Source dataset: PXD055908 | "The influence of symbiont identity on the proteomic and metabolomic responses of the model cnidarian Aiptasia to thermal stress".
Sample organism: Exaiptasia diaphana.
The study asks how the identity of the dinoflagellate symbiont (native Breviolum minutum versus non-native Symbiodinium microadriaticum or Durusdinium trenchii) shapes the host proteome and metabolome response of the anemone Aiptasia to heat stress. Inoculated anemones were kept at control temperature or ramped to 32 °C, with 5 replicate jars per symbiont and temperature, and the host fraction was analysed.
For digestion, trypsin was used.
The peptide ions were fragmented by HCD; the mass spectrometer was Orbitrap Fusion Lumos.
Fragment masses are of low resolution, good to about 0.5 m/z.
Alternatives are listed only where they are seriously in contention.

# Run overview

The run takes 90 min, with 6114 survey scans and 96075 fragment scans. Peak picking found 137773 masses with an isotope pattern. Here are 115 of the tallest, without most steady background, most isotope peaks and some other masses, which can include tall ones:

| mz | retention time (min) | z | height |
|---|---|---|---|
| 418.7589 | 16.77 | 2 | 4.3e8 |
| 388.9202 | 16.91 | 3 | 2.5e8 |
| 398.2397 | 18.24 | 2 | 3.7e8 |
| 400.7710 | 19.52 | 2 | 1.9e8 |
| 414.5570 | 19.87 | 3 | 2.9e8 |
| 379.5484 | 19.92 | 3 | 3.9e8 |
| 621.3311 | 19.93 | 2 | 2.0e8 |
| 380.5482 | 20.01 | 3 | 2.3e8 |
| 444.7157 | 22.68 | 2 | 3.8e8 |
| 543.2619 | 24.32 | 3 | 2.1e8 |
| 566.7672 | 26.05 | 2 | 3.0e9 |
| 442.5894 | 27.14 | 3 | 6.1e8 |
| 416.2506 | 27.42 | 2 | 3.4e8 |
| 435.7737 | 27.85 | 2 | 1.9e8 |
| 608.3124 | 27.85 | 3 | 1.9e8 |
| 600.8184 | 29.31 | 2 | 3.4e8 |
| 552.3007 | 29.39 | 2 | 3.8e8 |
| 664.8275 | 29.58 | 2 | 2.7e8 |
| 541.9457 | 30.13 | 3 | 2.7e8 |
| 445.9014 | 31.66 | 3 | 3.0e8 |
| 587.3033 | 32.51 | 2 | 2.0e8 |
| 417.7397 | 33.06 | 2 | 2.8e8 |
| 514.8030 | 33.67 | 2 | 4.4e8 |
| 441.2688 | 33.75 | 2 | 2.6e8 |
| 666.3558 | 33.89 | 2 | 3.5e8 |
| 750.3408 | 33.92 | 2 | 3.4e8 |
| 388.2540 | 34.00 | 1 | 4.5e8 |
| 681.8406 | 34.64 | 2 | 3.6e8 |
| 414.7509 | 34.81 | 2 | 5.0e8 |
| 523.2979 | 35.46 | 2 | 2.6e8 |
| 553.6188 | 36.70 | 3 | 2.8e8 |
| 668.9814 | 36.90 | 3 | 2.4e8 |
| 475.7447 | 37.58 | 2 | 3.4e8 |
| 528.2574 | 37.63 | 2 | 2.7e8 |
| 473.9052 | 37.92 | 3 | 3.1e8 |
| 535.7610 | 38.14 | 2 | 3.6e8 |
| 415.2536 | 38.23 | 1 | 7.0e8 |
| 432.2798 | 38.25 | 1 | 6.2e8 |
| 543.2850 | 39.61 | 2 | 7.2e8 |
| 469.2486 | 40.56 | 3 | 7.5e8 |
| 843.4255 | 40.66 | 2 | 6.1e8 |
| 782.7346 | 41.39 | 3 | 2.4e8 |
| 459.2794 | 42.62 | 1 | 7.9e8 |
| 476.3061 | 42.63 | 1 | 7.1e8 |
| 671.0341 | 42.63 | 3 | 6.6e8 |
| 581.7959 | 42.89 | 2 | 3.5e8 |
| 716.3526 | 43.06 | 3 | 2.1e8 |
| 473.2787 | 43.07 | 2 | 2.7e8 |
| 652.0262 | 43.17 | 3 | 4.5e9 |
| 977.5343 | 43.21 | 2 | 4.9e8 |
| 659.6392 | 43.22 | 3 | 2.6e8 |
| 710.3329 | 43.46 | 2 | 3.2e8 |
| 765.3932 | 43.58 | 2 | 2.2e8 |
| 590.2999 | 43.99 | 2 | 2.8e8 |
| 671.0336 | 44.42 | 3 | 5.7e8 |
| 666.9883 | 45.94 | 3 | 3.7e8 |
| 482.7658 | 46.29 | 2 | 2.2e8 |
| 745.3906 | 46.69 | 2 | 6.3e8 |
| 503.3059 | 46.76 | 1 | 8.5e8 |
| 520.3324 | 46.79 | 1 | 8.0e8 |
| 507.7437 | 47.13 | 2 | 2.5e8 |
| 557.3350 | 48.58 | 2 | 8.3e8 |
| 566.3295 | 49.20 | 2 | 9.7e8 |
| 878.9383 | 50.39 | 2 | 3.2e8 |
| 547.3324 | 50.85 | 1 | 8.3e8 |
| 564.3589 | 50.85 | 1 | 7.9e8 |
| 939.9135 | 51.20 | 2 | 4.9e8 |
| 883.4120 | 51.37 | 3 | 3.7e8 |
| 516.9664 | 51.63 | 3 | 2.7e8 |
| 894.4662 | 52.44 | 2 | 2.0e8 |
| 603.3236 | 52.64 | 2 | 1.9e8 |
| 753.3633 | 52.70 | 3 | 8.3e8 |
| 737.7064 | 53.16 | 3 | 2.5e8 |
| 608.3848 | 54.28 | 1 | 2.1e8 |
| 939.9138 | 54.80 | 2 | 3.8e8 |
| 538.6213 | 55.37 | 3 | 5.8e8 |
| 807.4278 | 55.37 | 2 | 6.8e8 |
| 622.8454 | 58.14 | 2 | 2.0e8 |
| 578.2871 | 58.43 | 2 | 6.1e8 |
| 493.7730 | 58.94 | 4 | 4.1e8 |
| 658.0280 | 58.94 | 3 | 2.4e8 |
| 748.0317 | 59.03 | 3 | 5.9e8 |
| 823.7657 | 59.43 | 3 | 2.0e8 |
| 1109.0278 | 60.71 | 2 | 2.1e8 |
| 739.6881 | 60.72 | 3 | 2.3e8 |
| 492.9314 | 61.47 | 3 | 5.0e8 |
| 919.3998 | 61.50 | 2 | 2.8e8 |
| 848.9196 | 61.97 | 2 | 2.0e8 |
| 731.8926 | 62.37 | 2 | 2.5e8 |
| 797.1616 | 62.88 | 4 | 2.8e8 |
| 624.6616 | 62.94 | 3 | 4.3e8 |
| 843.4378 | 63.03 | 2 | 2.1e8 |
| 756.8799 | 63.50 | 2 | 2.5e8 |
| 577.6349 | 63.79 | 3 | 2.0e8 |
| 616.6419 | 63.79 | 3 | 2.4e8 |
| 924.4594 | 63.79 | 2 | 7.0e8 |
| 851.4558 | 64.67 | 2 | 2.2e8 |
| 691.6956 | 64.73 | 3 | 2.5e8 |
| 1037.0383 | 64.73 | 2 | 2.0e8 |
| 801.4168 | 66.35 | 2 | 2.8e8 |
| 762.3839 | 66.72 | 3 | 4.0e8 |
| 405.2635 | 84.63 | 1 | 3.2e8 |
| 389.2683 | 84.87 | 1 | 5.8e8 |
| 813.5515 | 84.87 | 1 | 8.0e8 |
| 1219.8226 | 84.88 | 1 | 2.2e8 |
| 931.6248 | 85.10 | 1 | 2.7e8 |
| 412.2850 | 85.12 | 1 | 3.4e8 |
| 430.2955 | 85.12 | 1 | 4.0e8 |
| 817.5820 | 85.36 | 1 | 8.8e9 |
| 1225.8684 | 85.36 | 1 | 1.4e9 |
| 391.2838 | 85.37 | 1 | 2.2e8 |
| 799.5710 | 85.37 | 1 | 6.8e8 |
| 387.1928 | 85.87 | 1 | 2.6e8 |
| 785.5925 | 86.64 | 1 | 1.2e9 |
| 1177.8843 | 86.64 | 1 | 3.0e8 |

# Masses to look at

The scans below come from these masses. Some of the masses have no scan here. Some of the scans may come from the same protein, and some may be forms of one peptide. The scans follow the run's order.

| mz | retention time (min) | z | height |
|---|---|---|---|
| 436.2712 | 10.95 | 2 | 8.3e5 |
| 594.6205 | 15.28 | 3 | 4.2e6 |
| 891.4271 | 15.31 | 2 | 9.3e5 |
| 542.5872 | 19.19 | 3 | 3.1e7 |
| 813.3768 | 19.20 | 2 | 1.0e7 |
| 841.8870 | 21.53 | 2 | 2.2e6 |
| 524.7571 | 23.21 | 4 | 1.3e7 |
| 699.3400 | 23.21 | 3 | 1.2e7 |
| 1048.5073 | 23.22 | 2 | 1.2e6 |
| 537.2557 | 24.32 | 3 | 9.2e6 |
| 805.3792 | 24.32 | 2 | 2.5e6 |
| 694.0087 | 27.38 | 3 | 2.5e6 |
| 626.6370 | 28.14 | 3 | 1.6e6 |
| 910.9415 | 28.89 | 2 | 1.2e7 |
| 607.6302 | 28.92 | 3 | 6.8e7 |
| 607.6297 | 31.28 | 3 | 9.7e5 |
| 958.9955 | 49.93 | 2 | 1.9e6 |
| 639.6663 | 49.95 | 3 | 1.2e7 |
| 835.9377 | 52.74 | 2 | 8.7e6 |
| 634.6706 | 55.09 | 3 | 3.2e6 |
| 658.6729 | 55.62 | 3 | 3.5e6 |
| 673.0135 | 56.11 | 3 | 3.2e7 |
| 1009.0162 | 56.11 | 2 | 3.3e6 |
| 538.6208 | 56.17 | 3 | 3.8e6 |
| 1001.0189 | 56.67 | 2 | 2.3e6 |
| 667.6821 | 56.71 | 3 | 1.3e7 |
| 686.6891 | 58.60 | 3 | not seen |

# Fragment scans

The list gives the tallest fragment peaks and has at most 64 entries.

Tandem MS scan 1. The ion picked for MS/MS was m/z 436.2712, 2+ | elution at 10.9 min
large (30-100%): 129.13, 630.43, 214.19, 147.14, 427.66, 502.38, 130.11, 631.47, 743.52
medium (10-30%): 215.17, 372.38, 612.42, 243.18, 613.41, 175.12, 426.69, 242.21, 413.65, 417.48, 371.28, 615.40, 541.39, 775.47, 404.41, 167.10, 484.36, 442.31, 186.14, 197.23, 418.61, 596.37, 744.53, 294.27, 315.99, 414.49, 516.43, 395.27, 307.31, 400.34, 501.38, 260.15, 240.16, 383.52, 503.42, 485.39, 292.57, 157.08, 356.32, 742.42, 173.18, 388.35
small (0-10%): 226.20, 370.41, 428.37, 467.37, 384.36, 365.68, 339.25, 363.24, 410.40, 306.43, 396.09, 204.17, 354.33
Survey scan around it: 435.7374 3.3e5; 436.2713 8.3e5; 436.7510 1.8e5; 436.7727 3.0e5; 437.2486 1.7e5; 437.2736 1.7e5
Match: [Carbamidomethyl]-ALKNQIK
Est. probability: 85%
Assignments: 129.13 -> b1; 147.14 -> y1; 214.19 -> a2; 242.21 -> b2; 260.15 -> y2; 371.28 -> y3-NH3; 388.35 -> y3; 427.66 -> parent-H2O++; 484.36 -> b4; 502.38 -> y4; 503.42 -> y4 M+1; 612.42 -> b5; 630.43 -> y5; 631.47 -> y5 M+1; 743.52 -> y6; 744.53 -> y6 M+1

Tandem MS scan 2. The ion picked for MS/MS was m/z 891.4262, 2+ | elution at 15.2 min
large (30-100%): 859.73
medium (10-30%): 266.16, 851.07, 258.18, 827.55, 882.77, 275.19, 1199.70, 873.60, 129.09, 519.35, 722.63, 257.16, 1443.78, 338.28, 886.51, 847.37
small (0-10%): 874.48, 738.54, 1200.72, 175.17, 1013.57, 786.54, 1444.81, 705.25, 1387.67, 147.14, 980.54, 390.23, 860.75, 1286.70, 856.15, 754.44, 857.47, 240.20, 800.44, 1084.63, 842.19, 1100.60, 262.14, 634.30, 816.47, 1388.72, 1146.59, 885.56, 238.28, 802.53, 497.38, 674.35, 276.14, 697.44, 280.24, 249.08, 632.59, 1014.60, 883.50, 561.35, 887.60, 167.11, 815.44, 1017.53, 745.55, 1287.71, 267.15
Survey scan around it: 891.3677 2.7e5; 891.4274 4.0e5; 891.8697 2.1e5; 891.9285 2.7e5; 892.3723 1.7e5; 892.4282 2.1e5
Match: RM[Oxidation]KEIQFQADEDQK
Est. probability: 99%
Assignments: 129.09 -> a1 or y1-H2O; 147.14 -> y1; 257.16 -> y2-H2O; 258.18 -> y2-NH3; 275.19 -> y2; 390.23 -> y3; 519.35 -> y4; 561.35 -> b4; 634.30 -> y5; 674.35 -> b5; 705.25 -> y6; 802.53 -> b6; 815.44 -> y7-H2O; 816.47 -> y7-NH3; 882.77 -> parent-H2O++; 980.54 -> y8

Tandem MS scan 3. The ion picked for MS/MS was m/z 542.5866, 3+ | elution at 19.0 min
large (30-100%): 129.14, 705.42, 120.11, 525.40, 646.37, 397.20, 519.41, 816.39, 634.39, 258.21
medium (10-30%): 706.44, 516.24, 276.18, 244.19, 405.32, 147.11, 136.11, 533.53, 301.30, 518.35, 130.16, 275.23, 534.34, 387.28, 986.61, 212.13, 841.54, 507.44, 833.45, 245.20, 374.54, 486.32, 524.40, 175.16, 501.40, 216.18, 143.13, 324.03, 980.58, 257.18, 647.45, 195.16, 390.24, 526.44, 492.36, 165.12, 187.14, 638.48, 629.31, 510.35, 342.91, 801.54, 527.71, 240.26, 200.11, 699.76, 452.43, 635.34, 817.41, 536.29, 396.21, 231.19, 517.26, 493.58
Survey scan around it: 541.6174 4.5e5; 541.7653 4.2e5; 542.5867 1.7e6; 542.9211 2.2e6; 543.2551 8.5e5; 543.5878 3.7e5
Against scan 2, the neutral mass is about 156.10 Da lighter. Shared peaks include that scan's y1, y2, y3, y4, y5, y6 and y8. Shifted by that mass: that scan's b4 to 405.32 (b3 here), b5 to 518.35 (b4 here), b6 to 646.37 (b5 here).
Match: M[Oxidation]KEIQFQADEDQK
Est. probability: 99%
Assignments: 120.11 -> imm(F); 129.14 -> y1-H2O; 147.11 -> y1; 258.21 -> b2-H2O or y2-NH3; 275.23 -> y2; 276.18 -> b2; 324.03 -> b5++; 387.28 -> b3-H2O; 390.24 -> y3; 397.20 -> b6++; 405.32 -> b3; 452.43 -> b7-H2O++; 518.35 -> b4; 519.41 -> y4; 634.39 -> y5; 635.34 -> y5 M+1; 646.37 -> b5; 647.45 -> b5 M+1; 705.42 -> y6; 706.44 -> y6 M+1; 833.45 -> y7; 980.58 -> y8

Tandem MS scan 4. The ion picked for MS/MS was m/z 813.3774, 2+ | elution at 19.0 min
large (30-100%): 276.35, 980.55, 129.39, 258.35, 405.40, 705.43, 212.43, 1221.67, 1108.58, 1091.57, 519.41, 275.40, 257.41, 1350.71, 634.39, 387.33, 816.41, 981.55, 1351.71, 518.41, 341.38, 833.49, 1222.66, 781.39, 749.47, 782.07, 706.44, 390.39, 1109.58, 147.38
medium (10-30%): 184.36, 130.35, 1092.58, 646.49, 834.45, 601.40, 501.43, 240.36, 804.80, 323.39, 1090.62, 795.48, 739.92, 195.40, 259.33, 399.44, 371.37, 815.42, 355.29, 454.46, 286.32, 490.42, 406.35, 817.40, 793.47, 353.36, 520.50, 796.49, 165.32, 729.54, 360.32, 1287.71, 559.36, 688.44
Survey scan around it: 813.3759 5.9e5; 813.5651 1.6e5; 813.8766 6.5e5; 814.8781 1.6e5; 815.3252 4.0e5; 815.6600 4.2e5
Same neutral mass as scan 3, at another charge and at about the same time. Shared peaks include that scan's y1, y2, y3, y4, y5, y6, y7 and y8.
Match: M[Oxidation]KEIQFQADEDQK
Est. probability: 99%
Assignments: 147.38 -> y1; 275.40 -> y2; 276.35 -> b2; 353.36 -> y6++; 387.33 -> b3-H2O; 390.39 -> y3; 405.40 -> b3; 406.35 -> b3 M+1; 490.42 -> a4; 501.43 -> b4-NH3 or y4-H2O; 518.41 -> b4; 519.41 -> y4; 520.50 -> y4 M+1; 634.39 -> y5; 646.49 -> b5; 688.44 -> y6-NH3; 705.43 -> y6; 706.44 -> y6 M+1; 739.92 -> y12++; 793.47 -> b6; 804.80 -> parent-H2O++; 815.42 -> y7-H2O; 833.49 -> y7; 834.45 -> y7 M+1; 980.55 -> y8; 981.55 -> y8 M+1; 1090.62 -> b9-NH3 or y9-H2O; 1108.58 -> y9; 1109.58 -> y9 M+1; 1221.67 -> y10; 1222.66 -> y10 M+1; 1350.71 -> y11

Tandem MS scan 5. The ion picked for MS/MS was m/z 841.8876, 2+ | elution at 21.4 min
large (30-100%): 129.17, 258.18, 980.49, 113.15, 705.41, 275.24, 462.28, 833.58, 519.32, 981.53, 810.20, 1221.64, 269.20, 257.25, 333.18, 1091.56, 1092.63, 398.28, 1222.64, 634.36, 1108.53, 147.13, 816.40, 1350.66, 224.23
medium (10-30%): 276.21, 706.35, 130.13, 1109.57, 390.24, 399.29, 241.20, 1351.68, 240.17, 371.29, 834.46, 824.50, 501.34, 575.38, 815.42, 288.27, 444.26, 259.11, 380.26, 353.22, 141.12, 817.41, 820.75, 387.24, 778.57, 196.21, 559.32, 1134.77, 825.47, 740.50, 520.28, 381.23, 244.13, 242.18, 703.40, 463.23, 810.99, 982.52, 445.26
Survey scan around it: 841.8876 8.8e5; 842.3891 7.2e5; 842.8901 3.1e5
Relative to scan 4, the neutral mass is about 57.02 Da heavier. Recurring here: that scan's y4, y5, y6, y6++, y8, y9, y10 and y11. Shifted by that mass: that scan's b2 to 333.18, b3 to 462.28, b4 to 575.38, b5 to 703.40.
Match: [Carbamidomethyl]-M[Oxidation]KEIQFQADEDQK
Est. probability: 75%
Assignments: 129.17 -> y1-H2O; 147.13 -> y1; 257.25 -> y2-H2O; 258.18 -> y2-NH3; 275.24 -> y2; 333.18 -> b2; 353.22 -> y6++; 390.24 -> y3; 444.26 -> b3-H2O; 462.28 -> b3; 463.23 -> b3 M+1; 501.34 -> y4-H2O; 519.32 -> y4; 520.28 -> y4 M+1; 575.38 -> b4; 634.36 -> y5; 703.40 -> b5; 705.41 -> y6; 706.35 -> y6 M+1; 815.42 -> y7-H2O; 980.49 -> y8; 981.53 -> y8 M+1; 1108.53 -> y9; 1109.57 -> y9 M+1; 1221.64 -> y10; 1222.64 -> y10 M+1; 1350.66 -> y11; 1351.68 -> y11 M+1

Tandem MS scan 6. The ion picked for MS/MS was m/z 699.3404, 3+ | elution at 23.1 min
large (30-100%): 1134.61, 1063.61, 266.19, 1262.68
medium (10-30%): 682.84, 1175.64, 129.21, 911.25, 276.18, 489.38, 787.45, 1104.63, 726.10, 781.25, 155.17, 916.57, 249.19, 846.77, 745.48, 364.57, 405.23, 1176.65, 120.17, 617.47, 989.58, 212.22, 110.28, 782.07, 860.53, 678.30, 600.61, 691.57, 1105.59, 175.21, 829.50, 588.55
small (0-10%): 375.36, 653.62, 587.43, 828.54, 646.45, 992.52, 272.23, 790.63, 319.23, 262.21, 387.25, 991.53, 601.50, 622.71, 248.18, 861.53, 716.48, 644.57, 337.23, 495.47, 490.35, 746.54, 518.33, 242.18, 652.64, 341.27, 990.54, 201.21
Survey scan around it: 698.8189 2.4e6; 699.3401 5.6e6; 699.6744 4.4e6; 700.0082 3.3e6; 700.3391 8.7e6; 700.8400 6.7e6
Against scan 4, the neutral mass is about 470.26 Da heavier. Recurring here: scan 4's b2, b3, b4 and b5. Moved by the same mass: that scan's y1 to 617.47 (y5 here), y2 to 745.48 (y6 here), y3 to 860.53 (y7 here), y4 to 989.58 (y8 here), y5 to 1104.63 (y9 here).
Match: M[Oxidation]KEIQFQADEDQKNLSR
Est. probability: 99%
Assignments: 120.17 -> imm(F); 175.21 -> y1; 248.18 -> a2; 262.21 -> y2; 276.18 -> b2; 375.36 -> y3; 387.25 -> b3-H2O; 405.23 -> b3; 489.38 -> y4; 495.47 -> y8++; 518.33 -> b4; 588.55 -> y10++; 617.47 -> y5; 646.45 -> b5; 652.64 -> y11++; 726.10 -> y12++; 745.48 -> y6; 746.54 -> y6 M+1; 846.77 -> y14++; 860.53 -> y7; 911.25 -> y15++; 989.58 -> y8; 990.54 -> y8 M+1; 992.52 -> b8; 1104.63 -> y9; 1105.59 -> y9 M+1; 1175.64 -> y10; 1176.65 -> y10 M+1

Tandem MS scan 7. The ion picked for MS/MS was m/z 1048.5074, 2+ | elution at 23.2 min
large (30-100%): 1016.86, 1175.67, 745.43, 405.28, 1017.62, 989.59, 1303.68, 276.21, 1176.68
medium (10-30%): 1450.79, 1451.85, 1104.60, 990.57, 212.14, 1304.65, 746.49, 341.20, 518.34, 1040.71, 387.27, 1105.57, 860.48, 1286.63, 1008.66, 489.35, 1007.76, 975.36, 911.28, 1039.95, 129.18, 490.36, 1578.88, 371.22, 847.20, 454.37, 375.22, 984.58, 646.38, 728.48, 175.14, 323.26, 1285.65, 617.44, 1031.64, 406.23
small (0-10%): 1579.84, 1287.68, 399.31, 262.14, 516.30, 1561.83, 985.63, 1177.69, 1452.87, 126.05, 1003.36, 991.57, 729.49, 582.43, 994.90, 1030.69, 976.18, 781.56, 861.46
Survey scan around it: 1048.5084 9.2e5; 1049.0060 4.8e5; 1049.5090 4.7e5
The same neutral mass as scan 6, at another charge and at about the same time. Recurring here: that scan's y4, y5, y6, y7, y8, y9, y10 and y15++.
Match: M[Oxidation]KEIQFQADEDQKNLSR
Est. probability: 99%
Assignments: 175.14 -> y1; 262.14 -> y2; 276.21 -> b2; 375.22 -> y3; 387.27 -> b3-H2O; 405.28 -> b3; 406.23 -> b3 M+1; 489.35 -> y4; 518.34 -> b4; 617.44 -> y5; 646.38 -> b5; 728.48 -> y6-NH3; 745.43 -> y6; 746.49 -> y6 M+1; 860.48 -> y7; 861.46 -> y7 M+1; 911.28 -> y15++; 989.59 -> y8; 990.57 -> y8 M+1; 1104.60 -> y9; 1105.57 -> y9 M+1; 1175.67 -> y10; 1176.68 -> y10 M+1; 1285.65 -> y11-H2O; 1286.63 -> y11-NH3; 1287.68 -> y11-NH3 M+1; 1303.68 -> y11; 1304.65 -> y11 M+1; 1450.79 -> y12; 1451.85 -> y12 M+1; 1561.83 -> y13-NH3; 1578.88 -> y13; 1579.84 -> y13 M+1

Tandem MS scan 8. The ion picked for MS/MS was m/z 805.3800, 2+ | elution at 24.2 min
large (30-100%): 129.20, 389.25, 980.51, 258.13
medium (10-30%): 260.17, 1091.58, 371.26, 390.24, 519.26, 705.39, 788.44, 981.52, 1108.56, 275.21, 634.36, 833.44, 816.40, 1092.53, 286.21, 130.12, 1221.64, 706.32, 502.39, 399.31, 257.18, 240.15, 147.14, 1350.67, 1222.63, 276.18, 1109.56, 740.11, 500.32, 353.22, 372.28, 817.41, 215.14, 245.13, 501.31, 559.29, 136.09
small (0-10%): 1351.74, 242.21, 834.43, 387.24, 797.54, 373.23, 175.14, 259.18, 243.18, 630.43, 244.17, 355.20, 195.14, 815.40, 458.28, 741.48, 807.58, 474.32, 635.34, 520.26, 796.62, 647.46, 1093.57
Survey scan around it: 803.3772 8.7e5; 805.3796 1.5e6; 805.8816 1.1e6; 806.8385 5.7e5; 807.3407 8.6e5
Compared with scan 3, the neutral mass is about 15.99 Da lighter. Recurring here: scan 3's y1, y2, y3, y4, y5, y6, y7 and y8. Shifted by that mass: that scan's b2 to 260.17, b3 to 389.25, b4 to 502.39, b5 to 630.43.
Match: MKEIQFQADEDQK
Est. probability: 99%
Assignments: 129.20 -> y1-H2O; 147.14 -> y1; 242.21 -> b2-H2O; 257.18 -> y2-H2O; 258.13 -> y2-NH3; 260.17 -> b2; 275.21 -> y2; 353.22 -> y6++; 371.26 -> b3-H2O; 389.25 -> b3; 390.24 -> y3; 474.32 -> a4; 502.39 -> b4; 519.26 -> y4; 520.26 -> y4 M+1; 630.43 -> b5; 634.36 -> y5; 635.34 -> y5 M+1; 705.39 -> y6; 740.11 -> y12++; 796.62 -> parent-H2O++; 815.40 -> y7-H2O; 816.40 -> y7-NH3; 817.41 -> y7-NH3 M+1; 833.44 -> y7; 834.43 -> y7 M+1; 980.51 -> y8; 981.52 -> y8 M+1; 1091.58 -> b9; 1092.53 -> b9 M+1; 1108.56 -> y9; 1109.56 -> y9 M+1; 1221.64 -> y10; 1222.63 -> y10 M+1; 1350.67 -> y11; 1351.74 -> y11 M+1

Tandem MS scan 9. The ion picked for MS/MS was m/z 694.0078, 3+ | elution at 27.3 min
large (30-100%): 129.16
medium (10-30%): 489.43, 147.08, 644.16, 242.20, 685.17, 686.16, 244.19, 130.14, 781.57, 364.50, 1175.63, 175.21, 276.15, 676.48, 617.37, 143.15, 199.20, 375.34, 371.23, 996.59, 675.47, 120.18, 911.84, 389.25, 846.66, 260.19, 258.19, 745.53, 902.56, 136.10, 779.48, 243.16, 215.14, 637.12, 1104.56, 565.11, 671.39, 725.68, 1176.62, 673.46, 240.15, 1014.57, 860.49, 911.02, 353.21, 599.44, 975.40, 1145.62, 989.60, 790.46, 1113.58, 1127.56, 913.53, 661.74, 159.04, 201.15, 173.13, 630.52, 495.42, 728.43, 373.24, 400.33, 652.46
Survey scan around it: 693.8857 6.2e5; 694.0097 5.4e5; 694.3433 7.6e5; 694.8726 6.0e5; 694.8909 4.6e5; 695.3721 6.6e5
Against scan 6, the neutral mass is about 16.00 Da lighter. Recurring here: scan 6's y7, y8, y8++, y9, y10, y11++, y14++ and y15++. Moved by the same mass: scan 6's b2 to 260.19, b3 to 389.25.
Match: MKEIQFQADEDQKNLSR
Est. probability: 99%
Assignments: 120.18 -> imm(F); 175.21 -> y1; 242.20 -> b2-H2O; 244.19 -> y2-H2O; 260.19 -> b2; 371.23 -> b3-H2O; 373.24 -> y6++; 375.34 -> y3; 389.25 -> b3; 489.43 -> y4; 495.42 -> y8++; 599.44 -> y5-H2O; 617.37 -> y5; 652.46 -> y11++; 728.43 -> y6-NH3; 745.53 -> y6; 846.66 -> y14++; 860.49 -> y7; 911.02 -> y15++; 975.40 -> y16++; 989.60 -> y8; 1104.56 -> y9; 1175.63 -> y10; 1176.62 -> y10 M+1

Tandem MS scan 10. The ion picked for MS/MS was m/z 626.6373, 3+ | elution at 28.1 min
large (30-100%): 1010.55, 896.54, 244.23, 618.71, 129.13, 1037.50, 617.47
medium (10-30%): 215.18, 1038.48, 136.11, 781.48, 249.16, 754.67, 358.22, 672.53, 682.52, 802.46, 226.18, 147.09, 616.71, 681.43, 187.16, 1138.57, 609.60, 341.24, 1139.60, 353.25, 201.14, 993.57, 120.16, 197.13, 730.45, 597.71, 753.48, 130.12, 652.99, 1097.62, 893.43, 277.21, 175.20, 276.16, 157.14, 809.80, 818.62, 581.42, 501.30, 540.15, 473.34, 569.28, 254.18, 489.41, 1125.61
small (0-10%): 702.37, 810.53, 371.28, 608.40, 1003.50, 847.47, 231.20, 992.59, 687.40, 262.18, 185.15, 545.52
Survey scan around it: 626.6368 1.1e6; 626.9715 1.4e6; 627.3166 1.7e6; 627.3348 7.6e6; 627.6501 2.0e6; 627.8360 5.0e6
Match: EIQFQADE[Carbamidomethyl]DQKNLSR
Est. probability: 25%
Close rivals: EIQFQADED[Carbamidomethyl]QKNLSR (20%); EIQFQAD[Carbamidomethyl]EDQKNLSR (20%); EIQFQADEDQK[Carbamidomethyl]NLSR (5%)
The peaks do not settle the modification site.
Assignments for the leading candidate: 120.16 -> imm(F); 157.14 -> y1-H2O; 175.20 -> y1; 215.18 -> a2; 244.23 -> y2-H2O; 262.18 -> y2; 353.25 -> b3-H2O; 358.22 -> y3-NH3; 371.28 -> b3; 489.41 -> y4; 581.42 -> y9++; 616.71 -> y10++; 617.47 -> y5; 754.67 -> y12++; 818.62 -> y13++

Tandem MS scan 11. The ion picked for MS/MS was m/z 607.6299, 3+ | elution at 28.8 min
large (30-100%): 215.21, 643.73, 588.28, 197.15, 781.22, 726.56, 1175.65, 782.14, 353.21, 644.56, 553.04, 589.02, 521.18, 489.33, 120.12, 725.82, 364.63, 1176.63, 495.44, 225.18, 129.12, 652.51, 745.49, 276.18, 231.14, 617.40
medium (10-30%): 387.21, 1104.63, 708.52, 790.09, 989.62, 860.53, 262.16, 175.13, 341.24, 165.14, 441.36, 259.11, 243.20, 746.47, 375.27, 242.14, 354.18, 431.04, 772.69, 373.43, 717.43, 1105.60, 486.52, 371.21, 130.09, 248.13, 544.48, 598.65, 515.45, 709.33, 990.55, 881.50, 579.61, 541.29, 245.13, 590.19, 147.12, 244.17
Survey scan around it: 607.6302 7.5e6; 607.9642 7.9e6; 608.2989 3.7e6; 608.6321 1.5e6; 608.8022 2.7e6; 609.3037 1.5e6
Against scan 9, this peptide measures about 259.13 Da lighter. Shared peaks include scan 9's y6, y6++, y7, y8, y8++, y9, y10 and y11++.
Match: EIQFQADEDQKNLSR
Est. probability: 99%
Assignments: 120.12 -> imm(F); 175.13 -> y1; 215.21 -> a2; 225.18 -> b2-H2O; 243.20 -> b2; 245.13 -> y2-NH3 or y4++; 262.16 -> y2; 353.21 -> b3-H2O; 354.18 -> b3-H2O M+1; 371.21 -> b3; 373.43 -> y6++; 375.27 -> y3; 431.04 -> y7++; 486.52 -> y8-H2O++; 489.33 -> y4; 495.44 -> y8++; 553.04 -> y9++; 588.28 -> y10++; 617.40 -> y5; 652.51 -> y11++; 717.43 -> b6; 725.82 -> y12++; 745.49 -> y6; 746.47 -> y6 M+1; 790.09 -> y13++; 860.53 -> y7; 989.62 -> y8; 990.55 -> y8 M+1; 1104.63 -> y9; 1105.60 -> y9 M+1; 1175.65 -> y10; 1176.63 -> y10 M+1

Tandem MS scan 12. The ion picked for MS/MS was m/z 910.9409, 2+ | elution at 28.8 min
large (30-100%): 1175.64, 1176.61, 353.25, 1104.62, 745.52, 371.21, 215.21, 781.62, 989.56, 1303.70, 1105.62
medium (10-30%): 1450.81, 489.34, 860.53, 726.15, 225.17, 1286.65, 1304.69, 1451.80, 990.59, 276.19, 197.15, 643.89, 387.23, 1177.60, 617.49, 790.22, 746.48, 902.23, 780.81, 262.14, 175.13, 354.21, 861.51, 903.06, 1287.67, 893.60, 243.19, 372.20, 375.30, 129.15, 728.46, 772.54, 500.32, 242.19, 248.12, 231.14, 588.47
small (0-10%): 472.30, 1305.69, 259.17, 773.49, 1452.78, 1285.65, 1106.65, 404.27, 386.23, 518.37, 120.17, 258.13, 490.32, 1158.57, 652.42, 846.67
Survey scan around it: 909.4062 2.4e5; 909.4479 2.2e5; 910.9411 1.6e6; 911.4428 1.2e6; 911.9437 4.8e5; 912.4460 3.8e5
Same neutral mass as scan 11, at another charge and at about the same time. The peaks in common include scan 11's y7, y8, y9, y10, y10++, y11++, y12++ and y13++.
Match: EIQFQADEDQKNLSR
Est. probability: 99%
Assignments: 120.17 -> imm(F); 175.13 -> y1; 215.21 -> a2; 225.17 -> b2-H2O; 243.19 -> b2; 262.14 -> y2; 353.25 -> b3-H2O; 371.21 -> b3; 372.20 -> b3 M+1; 375.30 -> y3; 472.30 -> y4-NH3; 489.34 -> y4; 500.32 -> b4-H2O; 518.37 -> b4; 588.47 -> y10++; 617.49 -> y5; 652.42 -> y11++; 726.15 -> y12++; 728.46 -> y6-NH3; 745.52 -> y6; 746.48 -> y6 M+1; 790.22 -> y13++; 846.67 -> y14++; 860.53 -> y7; 861.51 -> y7 M+1; 902.23 -> parent-H2O++; 989.56 -> y8; 990.59 -> y8 M+1; 1104.62 -> y9; 1105.62 -> y9 M+1; 1158.57 -> y10-NH3; 1175.64 -> y10; 1176.61 -> y10 M+1; 1285.65 -> y11-H2O; 1286.65 -> y11-NH3; 1287.67 -> y11-NH3 M+1; 1303.70 -> y11; 1304.69 -> y11 M+1; 1450.81 -> y12; 1451.80 -> y12 M+1

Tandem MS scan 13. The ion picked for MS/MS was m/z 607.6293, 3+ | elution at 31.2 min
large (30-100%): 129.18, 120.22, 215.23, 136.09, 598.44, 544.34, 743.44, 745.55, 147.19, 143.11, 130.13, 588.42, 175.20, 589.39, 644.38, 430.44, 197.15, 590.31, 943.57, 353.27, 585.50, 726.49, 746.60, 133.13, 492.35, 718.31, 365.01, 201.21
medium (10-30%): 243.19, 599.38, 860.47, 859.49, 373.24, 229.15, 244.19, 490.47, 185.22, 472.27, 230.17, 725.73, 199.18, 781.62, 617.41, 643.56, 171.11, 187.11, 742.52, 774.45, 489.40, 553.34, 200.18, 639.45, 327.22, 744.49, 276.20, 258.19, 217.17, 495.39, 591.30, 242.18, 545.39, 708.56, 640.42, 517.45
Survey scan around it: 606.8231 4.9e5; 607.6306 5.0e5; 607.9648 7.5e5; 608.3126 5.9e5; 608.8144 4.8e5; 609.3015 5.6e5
The same neutral mass as scan 12, in a different charge state, but 2 min later. Shared peaks include scan 12's b2, y1, y4, y5, y6, y7, y10++ and y12++.
Match: EIQFQADEDQKNLSR
Est. probability: 99%
Assignments: 120.22 -> imm(F); 175.20 -> y1; 215.23 -> a2; 243.19 -> b2; 373.24 -> y6++; 472.27 -> y4-NH3 or b8-H2O++; 489.40 -> y4; 495.39 -> y8++; 588.42 -> y10++; 617.41 -> y5; 725.73 -> y12++; 745.55 -> y6; 860.47 -> y7

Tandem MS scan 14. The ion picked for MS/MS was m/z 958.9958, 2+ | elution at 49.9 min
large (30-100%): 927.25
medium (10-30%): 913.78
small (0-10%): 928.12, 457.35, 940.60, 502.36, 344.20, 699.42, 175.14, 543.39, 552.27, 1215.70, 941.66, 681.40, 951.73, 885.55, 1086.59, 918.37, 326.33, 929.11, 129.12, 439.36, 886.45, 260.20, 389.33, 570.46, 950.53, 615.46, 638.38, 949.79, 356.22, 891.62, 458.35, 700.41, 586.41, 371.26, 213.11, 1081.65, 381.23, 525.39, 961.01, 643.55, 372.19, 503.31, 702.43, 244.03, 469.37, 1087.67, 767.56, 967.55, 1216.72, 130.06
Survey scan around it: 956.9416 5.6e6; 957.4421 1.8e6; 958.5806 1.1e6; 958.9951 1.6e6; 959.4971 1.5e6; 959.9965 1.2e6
Match: M[Oxidation]RVAVEEAEALAASNLAR
Est. probability: 90%
Assignments: 175.14 -> y1; 457.35 -> b4-NH3; 458.35 -> b4-NH3 M+1; 543.39 -> y5-NH3

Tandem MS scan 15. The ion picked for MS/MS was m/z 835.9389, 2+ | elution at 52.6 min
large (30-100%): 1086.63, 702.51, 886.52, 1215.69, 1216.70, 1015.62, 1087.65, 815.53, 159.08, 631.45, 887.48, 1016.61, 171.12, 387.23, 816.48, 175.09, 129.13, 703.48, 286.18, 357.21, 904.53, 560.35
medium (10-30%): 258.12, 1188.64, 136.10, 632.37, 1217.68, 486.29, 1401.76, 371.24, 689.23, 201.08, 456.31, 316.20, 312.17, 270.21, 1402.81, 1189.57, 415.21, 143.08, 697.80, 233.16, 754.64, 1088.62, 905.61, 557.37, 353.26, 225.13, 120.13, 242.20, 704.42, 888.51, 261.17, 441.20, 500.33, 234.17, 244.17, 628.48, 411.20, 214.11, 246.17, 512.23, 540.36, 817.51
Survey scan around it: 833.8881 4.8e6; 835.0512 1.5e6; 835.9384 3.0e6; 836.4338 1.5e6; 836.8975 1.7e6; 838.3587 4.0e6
Match: VAVE[Carbamidomethyl]EAEALAASNLAR
Est. probability: 85%
Assignments: 143.08 -> a2; 171.12 -> b2; 175.09 -> y1; 242.20 -> a3; 246.17 -> y2; 270.21 -> b3; 456.31 -> b4; 557.37 -> a5; 560.35 -> y5; 628.48 -> a6; 631.45 -> y6; 632.37 -> y6 M+1; 702.51 -> y7; 703.48 -> y7 M+1; 815.53 -> y8; 816.48 -> y8 M+1; 886.52 -> y9; 887.48 -> y9 M+1; 1015.62 -> y10; 1016.61 -> y10 M+1; 1086.63 -> y11; 1087.65 -> y11 M+1; 1215.69 -> y12; 1216.70 -> y12 M+1; 1401.76 -> y13; 1402.81 -> y13 M+1

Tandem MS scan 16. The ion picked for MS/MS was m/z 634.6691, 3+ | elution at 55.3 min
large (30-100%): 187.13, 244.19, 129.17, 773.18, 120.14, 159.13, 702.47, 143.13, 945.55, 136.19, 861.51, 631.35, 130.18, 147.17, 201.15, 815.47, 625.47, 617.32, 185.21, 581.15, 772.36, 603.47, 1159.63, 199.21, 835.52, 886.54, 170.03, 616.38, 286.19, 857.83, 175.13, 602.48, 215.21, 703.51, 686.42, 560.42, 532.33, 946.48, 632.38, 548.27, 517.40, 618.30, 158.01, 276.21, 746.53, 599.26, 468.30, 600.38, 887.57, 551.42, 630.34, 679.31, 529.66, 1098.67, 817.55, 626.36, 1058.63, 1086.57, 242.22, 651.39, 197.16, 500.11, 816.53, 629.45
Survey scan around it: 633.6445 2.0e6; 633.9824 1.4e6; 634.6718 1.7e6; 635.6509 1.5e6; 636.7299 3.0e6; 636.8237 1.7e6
Match: MRVAVEEAEALAASNLAR at M+1
Est. probability: 98%
Assignments: 175.13 -> y1; 560.42 -> y5; 631.35 -> y6; 686.42 -> b6; 702.47 -> y7; 703.51 -> y7 M+1; 772.36 -> b15++; 815.47 -> y8 or b7; 886.54 -> y9 or b8; 1086.57 -> y11 or b10

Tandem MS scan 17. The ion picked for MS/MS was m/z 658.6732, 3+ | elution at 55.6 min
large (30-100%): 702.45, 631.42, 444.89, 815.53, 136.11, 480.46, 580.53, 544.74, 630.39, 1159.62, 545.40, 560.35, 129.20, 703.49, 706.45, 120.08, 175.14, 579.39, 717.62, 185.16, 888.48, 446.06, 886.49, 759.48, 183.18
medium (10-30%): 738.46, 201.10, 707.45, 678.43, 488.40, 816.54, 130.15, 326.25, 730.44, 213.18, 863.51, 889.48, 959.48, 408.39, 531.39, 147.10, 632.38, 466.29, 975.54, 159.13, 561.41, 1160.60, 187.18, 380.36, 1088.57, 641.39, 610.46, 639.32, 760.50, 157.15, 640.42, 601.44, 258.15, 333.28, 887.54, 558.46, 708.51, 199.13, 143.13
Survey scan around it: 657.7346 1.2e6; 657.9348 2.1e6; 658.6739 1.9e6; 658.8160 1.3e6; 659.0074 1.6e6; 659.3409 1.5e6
Relative to scan 15, this peptide measures about 303.13 Da heavier. Shared peaks include that scan's y1, y5, y6, y7, y8 and y9. Shifted by that mass: scan 15's b4 to 759.48 (b6 here).
Match: [Carbamidomethyl]-M[Oxidation]RVAVEEAEALAASNLAR
Est. probability: 50%
Assignments: 157.15 -> y1-H2O; 175.14 -> y1; 333.28 -> a2; 380.36 -> b6++; 408.39 -> y8++; 444.89 -> b7++; 480.46 -> b8++; 531.39 -> b4; 544.74 -> b9++; 560.35 -> y5; 580.53 -> b10++; 630.39 -> b5; 631.42 -> y6; 632.38 -> y6 M+1; 702.45 -> y7; 703.49 -> y7 M+1; 759.48 -> b6; 760.50 -> b6 M+1; 815.53 -> y8; 816.54 -> y8 M+1; 886.49 -> y9; 887.54 -> y9 M+1; 888.48 -> b7; 959.48 -> b8; 1088.57 -> b9; 1159.62 -> b10; 1160.60 -> b10 M+1

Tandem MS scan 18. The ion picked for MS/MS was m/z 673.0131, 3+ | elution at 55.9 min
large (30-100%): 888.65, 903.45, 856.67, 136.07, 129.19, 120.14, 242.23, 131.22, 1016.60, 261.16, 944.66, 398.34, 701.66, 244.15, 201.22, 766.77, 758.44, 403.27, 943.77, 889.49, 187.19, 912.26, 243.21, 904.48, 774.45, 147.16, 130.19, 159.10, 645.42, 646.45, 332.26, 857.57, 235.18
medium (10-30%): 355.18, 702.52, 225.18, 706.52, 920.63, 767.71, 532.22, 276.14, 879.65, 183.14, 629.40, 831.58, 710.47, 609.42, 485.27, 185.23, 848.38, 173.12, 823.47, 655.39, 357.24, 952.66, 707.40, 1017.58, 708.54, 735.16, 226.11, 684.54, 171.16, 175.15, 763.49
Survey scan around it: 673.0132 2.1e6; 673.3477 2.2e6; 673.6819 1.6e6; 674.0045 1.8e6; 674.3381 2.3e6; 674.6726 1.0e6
Match: IQNELQM[Oxidation]KIEELEAAGGK
Est. probability: 99%
Assignments: 129.19 -> y1-H2O; 131.22 -> y3++; 147.16 -> y1; 225.18 -> b2-NH3; 242.23 -> b2; 261.16 -> y3; 332.26 -> y4; 403.27 -> y5; 485.27 -> b4; 532.22 -> y6; 645.42 -> y7; 710.47 -> y13++; 766.77 -> y14++; 774.45 -> y8; 831.58 -> y15++; 888.65 -> y16++; 903.45 -> y9; 904.48 -> y9 M+1; 952.66 -> y17++; 1016.60 -> y10; 1017.58 -> y10 M+1

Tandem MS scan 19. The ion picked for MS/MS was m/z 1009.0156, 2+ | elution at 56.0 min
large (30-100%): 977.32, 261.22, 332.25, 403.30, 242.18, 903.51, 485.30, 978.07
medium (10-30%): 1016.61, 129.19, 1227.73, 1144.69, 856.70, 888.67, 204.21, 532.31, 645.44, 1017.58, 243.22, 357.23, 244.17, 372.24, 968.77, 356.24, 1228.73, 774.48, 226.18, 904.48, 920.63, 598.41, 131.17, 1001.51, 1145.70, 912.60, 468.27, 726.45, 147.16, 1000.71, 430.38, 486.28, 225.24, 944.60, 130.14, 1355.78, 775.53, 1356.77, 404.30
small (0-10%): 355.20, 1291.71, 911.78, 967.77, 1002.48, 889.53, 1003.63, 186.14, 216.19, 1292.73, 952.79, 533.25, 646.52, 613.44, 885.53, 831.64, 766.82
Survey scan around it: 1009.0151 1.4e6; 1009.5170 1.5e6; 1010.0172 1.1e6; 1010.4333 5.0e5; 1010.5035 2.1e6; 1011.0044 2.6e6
Same neutral mass as scan 18, in a different charge state and at about the same time. The peaks in common include scan 18's y6, y7, y8, y9, y10, y15++, y16++ and y17++.
Match: IQNELQM[Oxidation]KIEELEAAGGK
Est. probability: 99%
Assignments: 129.19 -> y1-H2O; 147.16 -> y1; 186.14 -> y2-H2O; 204.21 -> y2; 225.24 -> b2-NH3; 242.18 -> b2; 261.22 -> y3; 332.25 -> y4; 356.24 -> b3; 403.30 -> y5; 404.30 -> y5 M+1; 468.27 -> b4-NH3; 485.30 -> b4; 486.28 -> b4 M+1; 532.31 -> y6; 533.25 -> y6 M+1; 598.41 -> b5; 645.44 -> y7; 726.45 -> b6; 774.48 -> y8; 831.64 -> y15++; 885.53 -> y9-H2O; 888.67 -> y16++; 903.51 -> y9; 904.48 -> y9 M+1; 952.79 -> y17++; 1001.51 -> b8; 1002.48 -> b8 M+1; 1016.61 -> y10; 1017.58 -> y10 M+1; 1144.69 -> y11; 1145.70 -> y11 M+1; 1291.71 -> y12; 1292.73 -> y12 M+1; 1355.78 -> b11-NH3; 1356.77 -> b11-NH3 M+1

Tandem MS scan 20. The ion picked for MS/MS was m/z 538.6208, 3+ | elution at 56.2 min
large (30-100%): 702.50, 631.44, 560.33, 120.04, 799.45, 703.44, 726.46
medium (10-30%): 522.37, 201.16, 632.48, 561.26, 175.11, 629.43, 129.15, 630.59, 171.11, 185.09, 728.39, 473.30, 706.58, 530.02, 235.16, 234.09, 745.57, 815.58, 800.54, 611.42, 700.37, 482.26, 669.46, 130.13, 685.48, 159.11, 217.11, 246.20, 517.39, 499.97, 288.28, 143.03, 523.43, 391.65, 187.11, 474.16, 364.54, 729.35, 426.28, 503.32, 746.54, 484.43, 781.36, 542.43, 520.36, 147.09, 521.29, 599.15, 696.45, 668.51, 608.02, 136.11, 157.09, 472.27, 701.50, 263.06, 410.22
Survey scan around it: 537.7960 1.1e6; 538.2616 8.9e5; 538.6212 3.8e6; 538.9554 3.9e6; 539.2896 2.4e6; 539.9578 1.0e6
Compared with scan 15, the neutral mass is about 57.02 Da lighter. Shared peaks include scan 15's b2, y1, y2, y5, y6, y7 and y8.
Match: VAVEEAEALAASNLAR
Est. probability: 99%
Assignments: 171.11 -> b2; 175.11 -> y1; 246.20 -> y2; 473.30 -> y4; 560.33 -> y5; 561.26 -> y5 M+1; 631.44 -> y6; 632.48 -> y6 M+1; 700.37 -> a7; 702.50 -> y7; 703.44 -> y7 M+1; 728.39 -> b7; 799.45 -> b8; 800.54 -> b8 M+1; 815.58 -> y8

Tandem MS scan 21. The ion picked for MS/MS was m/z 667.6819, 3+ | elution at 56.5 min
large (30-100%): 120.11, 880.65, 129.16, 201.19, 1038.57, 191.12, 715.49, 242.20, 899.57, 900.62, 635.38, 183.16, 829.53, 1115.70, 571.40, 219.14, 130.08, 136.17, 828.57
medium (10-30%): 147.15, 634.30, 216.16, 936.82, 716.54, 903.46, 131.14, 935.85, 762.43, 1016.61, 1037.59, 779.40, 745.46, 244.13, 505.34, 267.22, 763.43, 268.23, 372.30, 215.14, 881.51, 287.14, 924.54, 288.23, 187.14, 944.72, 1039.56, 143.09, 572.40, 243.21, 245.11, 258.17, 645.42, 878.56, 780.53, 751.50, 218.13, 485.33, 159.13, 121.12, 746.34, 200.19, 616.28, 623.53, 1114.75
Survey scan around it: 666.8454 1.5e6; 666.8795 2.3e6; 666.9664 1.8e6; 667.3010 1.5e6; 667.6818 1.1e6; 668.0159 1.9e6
Relative to scan 19, this peptide measures about 15.99 Da lighter. Recurring here: scan 19's b2, b4, y1, y7, y9 and y10. Shifted by that mass, divided by the ion's charge: scan 19's y16++ to 880.65, y17++ to 944.72.
Match: IQNELQMKIEELEAAGGK
Est. probability: 99%
Assignments: 129.16 -> y1-H2O; 147.15 -> y1; 187.14 -> y2-NH3; 242.20 -> b2; 244.13 -> y3-NH3; 485.33 -> b4; 645.42 -> y7; 880.65 -> y16++; 899.57 -> b16++; 903.46 -> y9; 944.72 -> y17++; 1016.61 -> y10

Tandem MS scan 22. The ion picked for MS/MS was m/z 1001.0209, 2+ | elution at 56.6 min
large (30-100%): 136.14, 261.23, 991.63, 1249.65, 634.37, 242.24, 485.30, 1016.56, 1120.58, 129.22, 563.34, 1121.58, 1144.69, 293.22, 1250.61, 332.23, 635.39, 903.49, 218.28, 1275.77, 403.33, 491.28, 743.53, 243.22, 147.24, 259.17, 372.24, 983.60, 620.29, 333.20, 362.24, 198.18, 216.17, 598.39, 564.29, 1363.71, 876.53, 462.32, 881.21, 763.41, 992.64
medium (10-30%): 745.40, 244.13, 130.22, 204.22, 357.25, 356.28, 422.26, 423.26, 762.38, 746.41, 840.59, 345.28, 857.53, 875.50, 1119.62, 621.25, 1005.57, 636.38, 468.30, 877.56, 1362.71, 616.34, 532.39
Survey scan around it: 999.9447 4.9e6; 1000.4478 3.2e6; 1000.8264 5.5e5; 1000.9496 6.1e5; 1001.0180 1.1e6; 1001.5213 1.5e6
Same neutral mass as scan 21, in a different charge state and at about the same time. Shared peaks include scan 21's b2, b4, y1, y9 and y10.
Match: IQNELQMKIEELEAAGGK
Est. probability: 99%
Assignments: 129.22 -> y1-H2O; 147.24 -> y1; 204.22 -> y2; 242.24 -> b2; 261.23 -> y3; 332.23 -> y4; 356.28 -> b3; 403.33 -> y5; 468.30 -> b4-NH3; 485.30 -> b4; 532.39 -> y6; 598.39 -> b5; 840.59 -> b7-NH3; 857.53 -> b7; 903.49 -> y9; 1016.56 -> y10; 1144.69 -> y11; 1275.77 -> y12

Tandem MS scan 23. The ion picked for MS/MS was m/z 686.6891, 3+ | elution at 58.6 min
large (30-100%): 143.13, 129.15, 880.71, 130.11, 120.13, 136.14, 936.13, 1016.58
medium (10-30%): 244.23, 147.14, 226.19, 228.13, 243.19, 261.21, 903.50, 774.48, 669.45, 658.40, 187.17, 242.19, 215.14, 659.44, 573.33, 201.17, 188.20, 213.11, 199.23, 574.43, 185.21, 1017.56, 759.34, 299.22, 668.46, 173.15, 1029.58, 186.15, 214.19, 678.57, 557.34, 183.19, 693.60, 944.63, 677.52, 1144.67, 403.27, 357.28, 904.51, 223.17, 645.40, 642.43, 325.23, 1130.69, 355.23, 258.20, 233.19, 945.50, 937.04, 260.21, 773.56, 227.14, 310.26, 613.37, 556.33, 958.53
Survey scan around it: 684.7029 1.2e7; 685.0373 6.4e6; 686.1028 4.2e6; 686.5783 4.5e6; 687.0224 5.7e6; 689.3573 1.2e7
Compared with scan 22, the neutral mass is about 57.02 Da heavier. The peaks in common include scan 22's y1, y3, y5, y9, y10 and y11. Moved by the same mass: that scan's b2 to 299.22.
Match: [Carbamidomethyl]-IQNELQMKIEELEAAGGK
Est. probability: 85%
Assignments: 129.15 -> y1-H2O; 143.13 -> a1; 147.14 -> y1; 187.17 -> y2-NH3; 243.19 -> y3-H2O; 244.23 -> y3-NH3; 261.21 -> y3; 299.22 -> b2; 403.27 -> y5; 645.40 -> y7; 774.48 -> y8; 880.71 -> y16++; 903.50 -> y9; 904.51 -> y9 M+1; 944.63 -> y17++; 1016.58 -> y10; 1017.56 -> y10 M+1; 1144.67 -> y11

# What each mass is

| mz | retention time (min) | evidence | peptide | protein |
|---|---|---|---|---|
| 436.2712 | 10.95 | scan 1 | [Carbamidomethyl]-ALKNQIK | Myosin heavy chain (A0A913XA98) |
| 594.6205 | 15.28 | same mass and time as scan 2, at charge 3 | RM[Oxidation]KEIQFQADEDQK | Myosin heavy chain (A0A913XA98) |
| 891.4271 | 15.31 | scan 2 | RM[Oxidation]KEIQFQADEDQK | Myosin heavy chain (A0A913XA98) |
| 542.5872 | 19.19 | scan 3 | M[Oxidation]KEIQFQADEDQK | Myosin heavy chain (A0A913XA98) |
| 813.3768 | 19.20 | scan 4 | M[Oxidation]KEIQFQADEDQK | Myosin heavy chain (A0A913XA98) |
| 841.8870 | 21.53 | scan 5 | [Carbamidomethyl]-M[Oxidation]KEIQFQADEDQK (uncertain) | Myosin heavy chain (A0A913XA98), if the peptide is right |
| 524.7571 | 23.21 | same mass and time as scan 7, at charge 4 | M[Oxidation]KEIQFQADEDQKNLSR | Myosin heavy chain (A0A913XA98) |
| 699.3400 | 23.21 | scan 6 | M[Oxidation]KEIQFQADEDQKNLSR | Myosin heavy chain (A0A913XA98) |
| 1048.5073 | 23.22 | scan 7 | M[Oxidation]KEIQFQADEDQKNLSR | Myosin heavy chain (A0A913XA98) |
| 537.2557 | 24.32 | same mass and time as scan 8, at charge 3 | MKEIQFQADEDQK | Myosin heavy chain (A0A913XA98) |
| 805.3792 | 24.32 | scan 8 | MKEIQFQADEDQK | Myosin heavy chain (A0A913XA98) |
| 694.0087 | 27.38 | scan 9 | MKEIQFQADEDQKNLSR | Myosin heavy chain (A0A913XA98) |
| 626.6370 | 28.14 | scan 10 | EIQFQADE[Carbamidomethyl]DQKNLSR (only a guess) | Myosin heavy chain (A0A913XA98), if the peptide is right |
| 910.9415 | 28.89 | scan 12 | EIQFQADEDQKNLSR | Myosin heavy chain (A0A913XA98) |
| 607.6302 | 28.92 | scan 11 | EIQFQADEDQKNLSR | Myosin heavy chain (A0A913XA98) |
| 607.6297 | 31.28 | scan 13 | EIQFQADEDQKNLSR | Myosin heavy chain (A0A913XA98) |
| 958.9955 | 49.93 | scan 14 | M[Oxidation]RVAVEEAEALAASNLAR | Myosin heavy chain (A0A913XA98) |
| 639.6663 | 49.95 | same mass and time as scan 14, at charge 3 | M[Oxidation]RVAVEEAEALAASNLAR | Myosin heavy chain (A0A913XA98) |
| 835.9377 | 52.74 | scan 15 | VAVE[Carbamidomethyl]EAEALAASNLAR | Myosin heavy chain (A0A913XA98) |
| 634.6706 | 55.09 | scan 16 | MRVAVEEAEALAASNLAR at M+1 | Myosin heavy chain (A0A913XA98) |
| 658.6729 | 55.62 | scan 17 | [Carbamidomethyl]-M[Oxidation]RVAVEEAEALAASNLAR (uncertain) | Myosin heavy chain (A0A913XA98), if the peptide is right |
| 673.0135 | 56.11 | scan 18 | IQNELQM[Oxidation]KIEELEAAGGK | Myosin heavy chain (A0A913XA98) |
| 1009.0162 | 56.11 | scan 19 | IQNELQM[Oxidation]KIEELEAAGGK | Myosin heavy chain (A0A913XA98) |
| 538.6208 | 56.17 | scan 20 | VAVEEAEALAASNLAR | Myosin heavy chain (A0A913XA98) |
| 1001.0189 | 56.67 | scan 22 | IQNELQMKIEELEAAGGK | Myosin heavy chain (A0A913XA98) |
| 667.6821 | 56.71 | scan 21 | IQNELQMKIEELEAAGGK | Myosin heavy chain (A0A913XA98) |
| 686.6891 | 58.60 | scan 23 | [Carbamidomethyl]-IQNELQMKIEELEAAGGK | Myosin heavy chain (A0A913XA98) |

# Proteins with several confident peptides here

- Scans 1, 2, 3, 4, 6, 7, 8, 9, 11, 12, 13, 14, 15, 16, 18, 19, 20, 21, 22 and 23: 8 peptides of Myosin heavy chain (A0A913XA98). These scans cover residues 1775-1799, 1832-1849 and 1864-1881 of its 1944 residues. Scans 5, 10 and 17 may belong here too.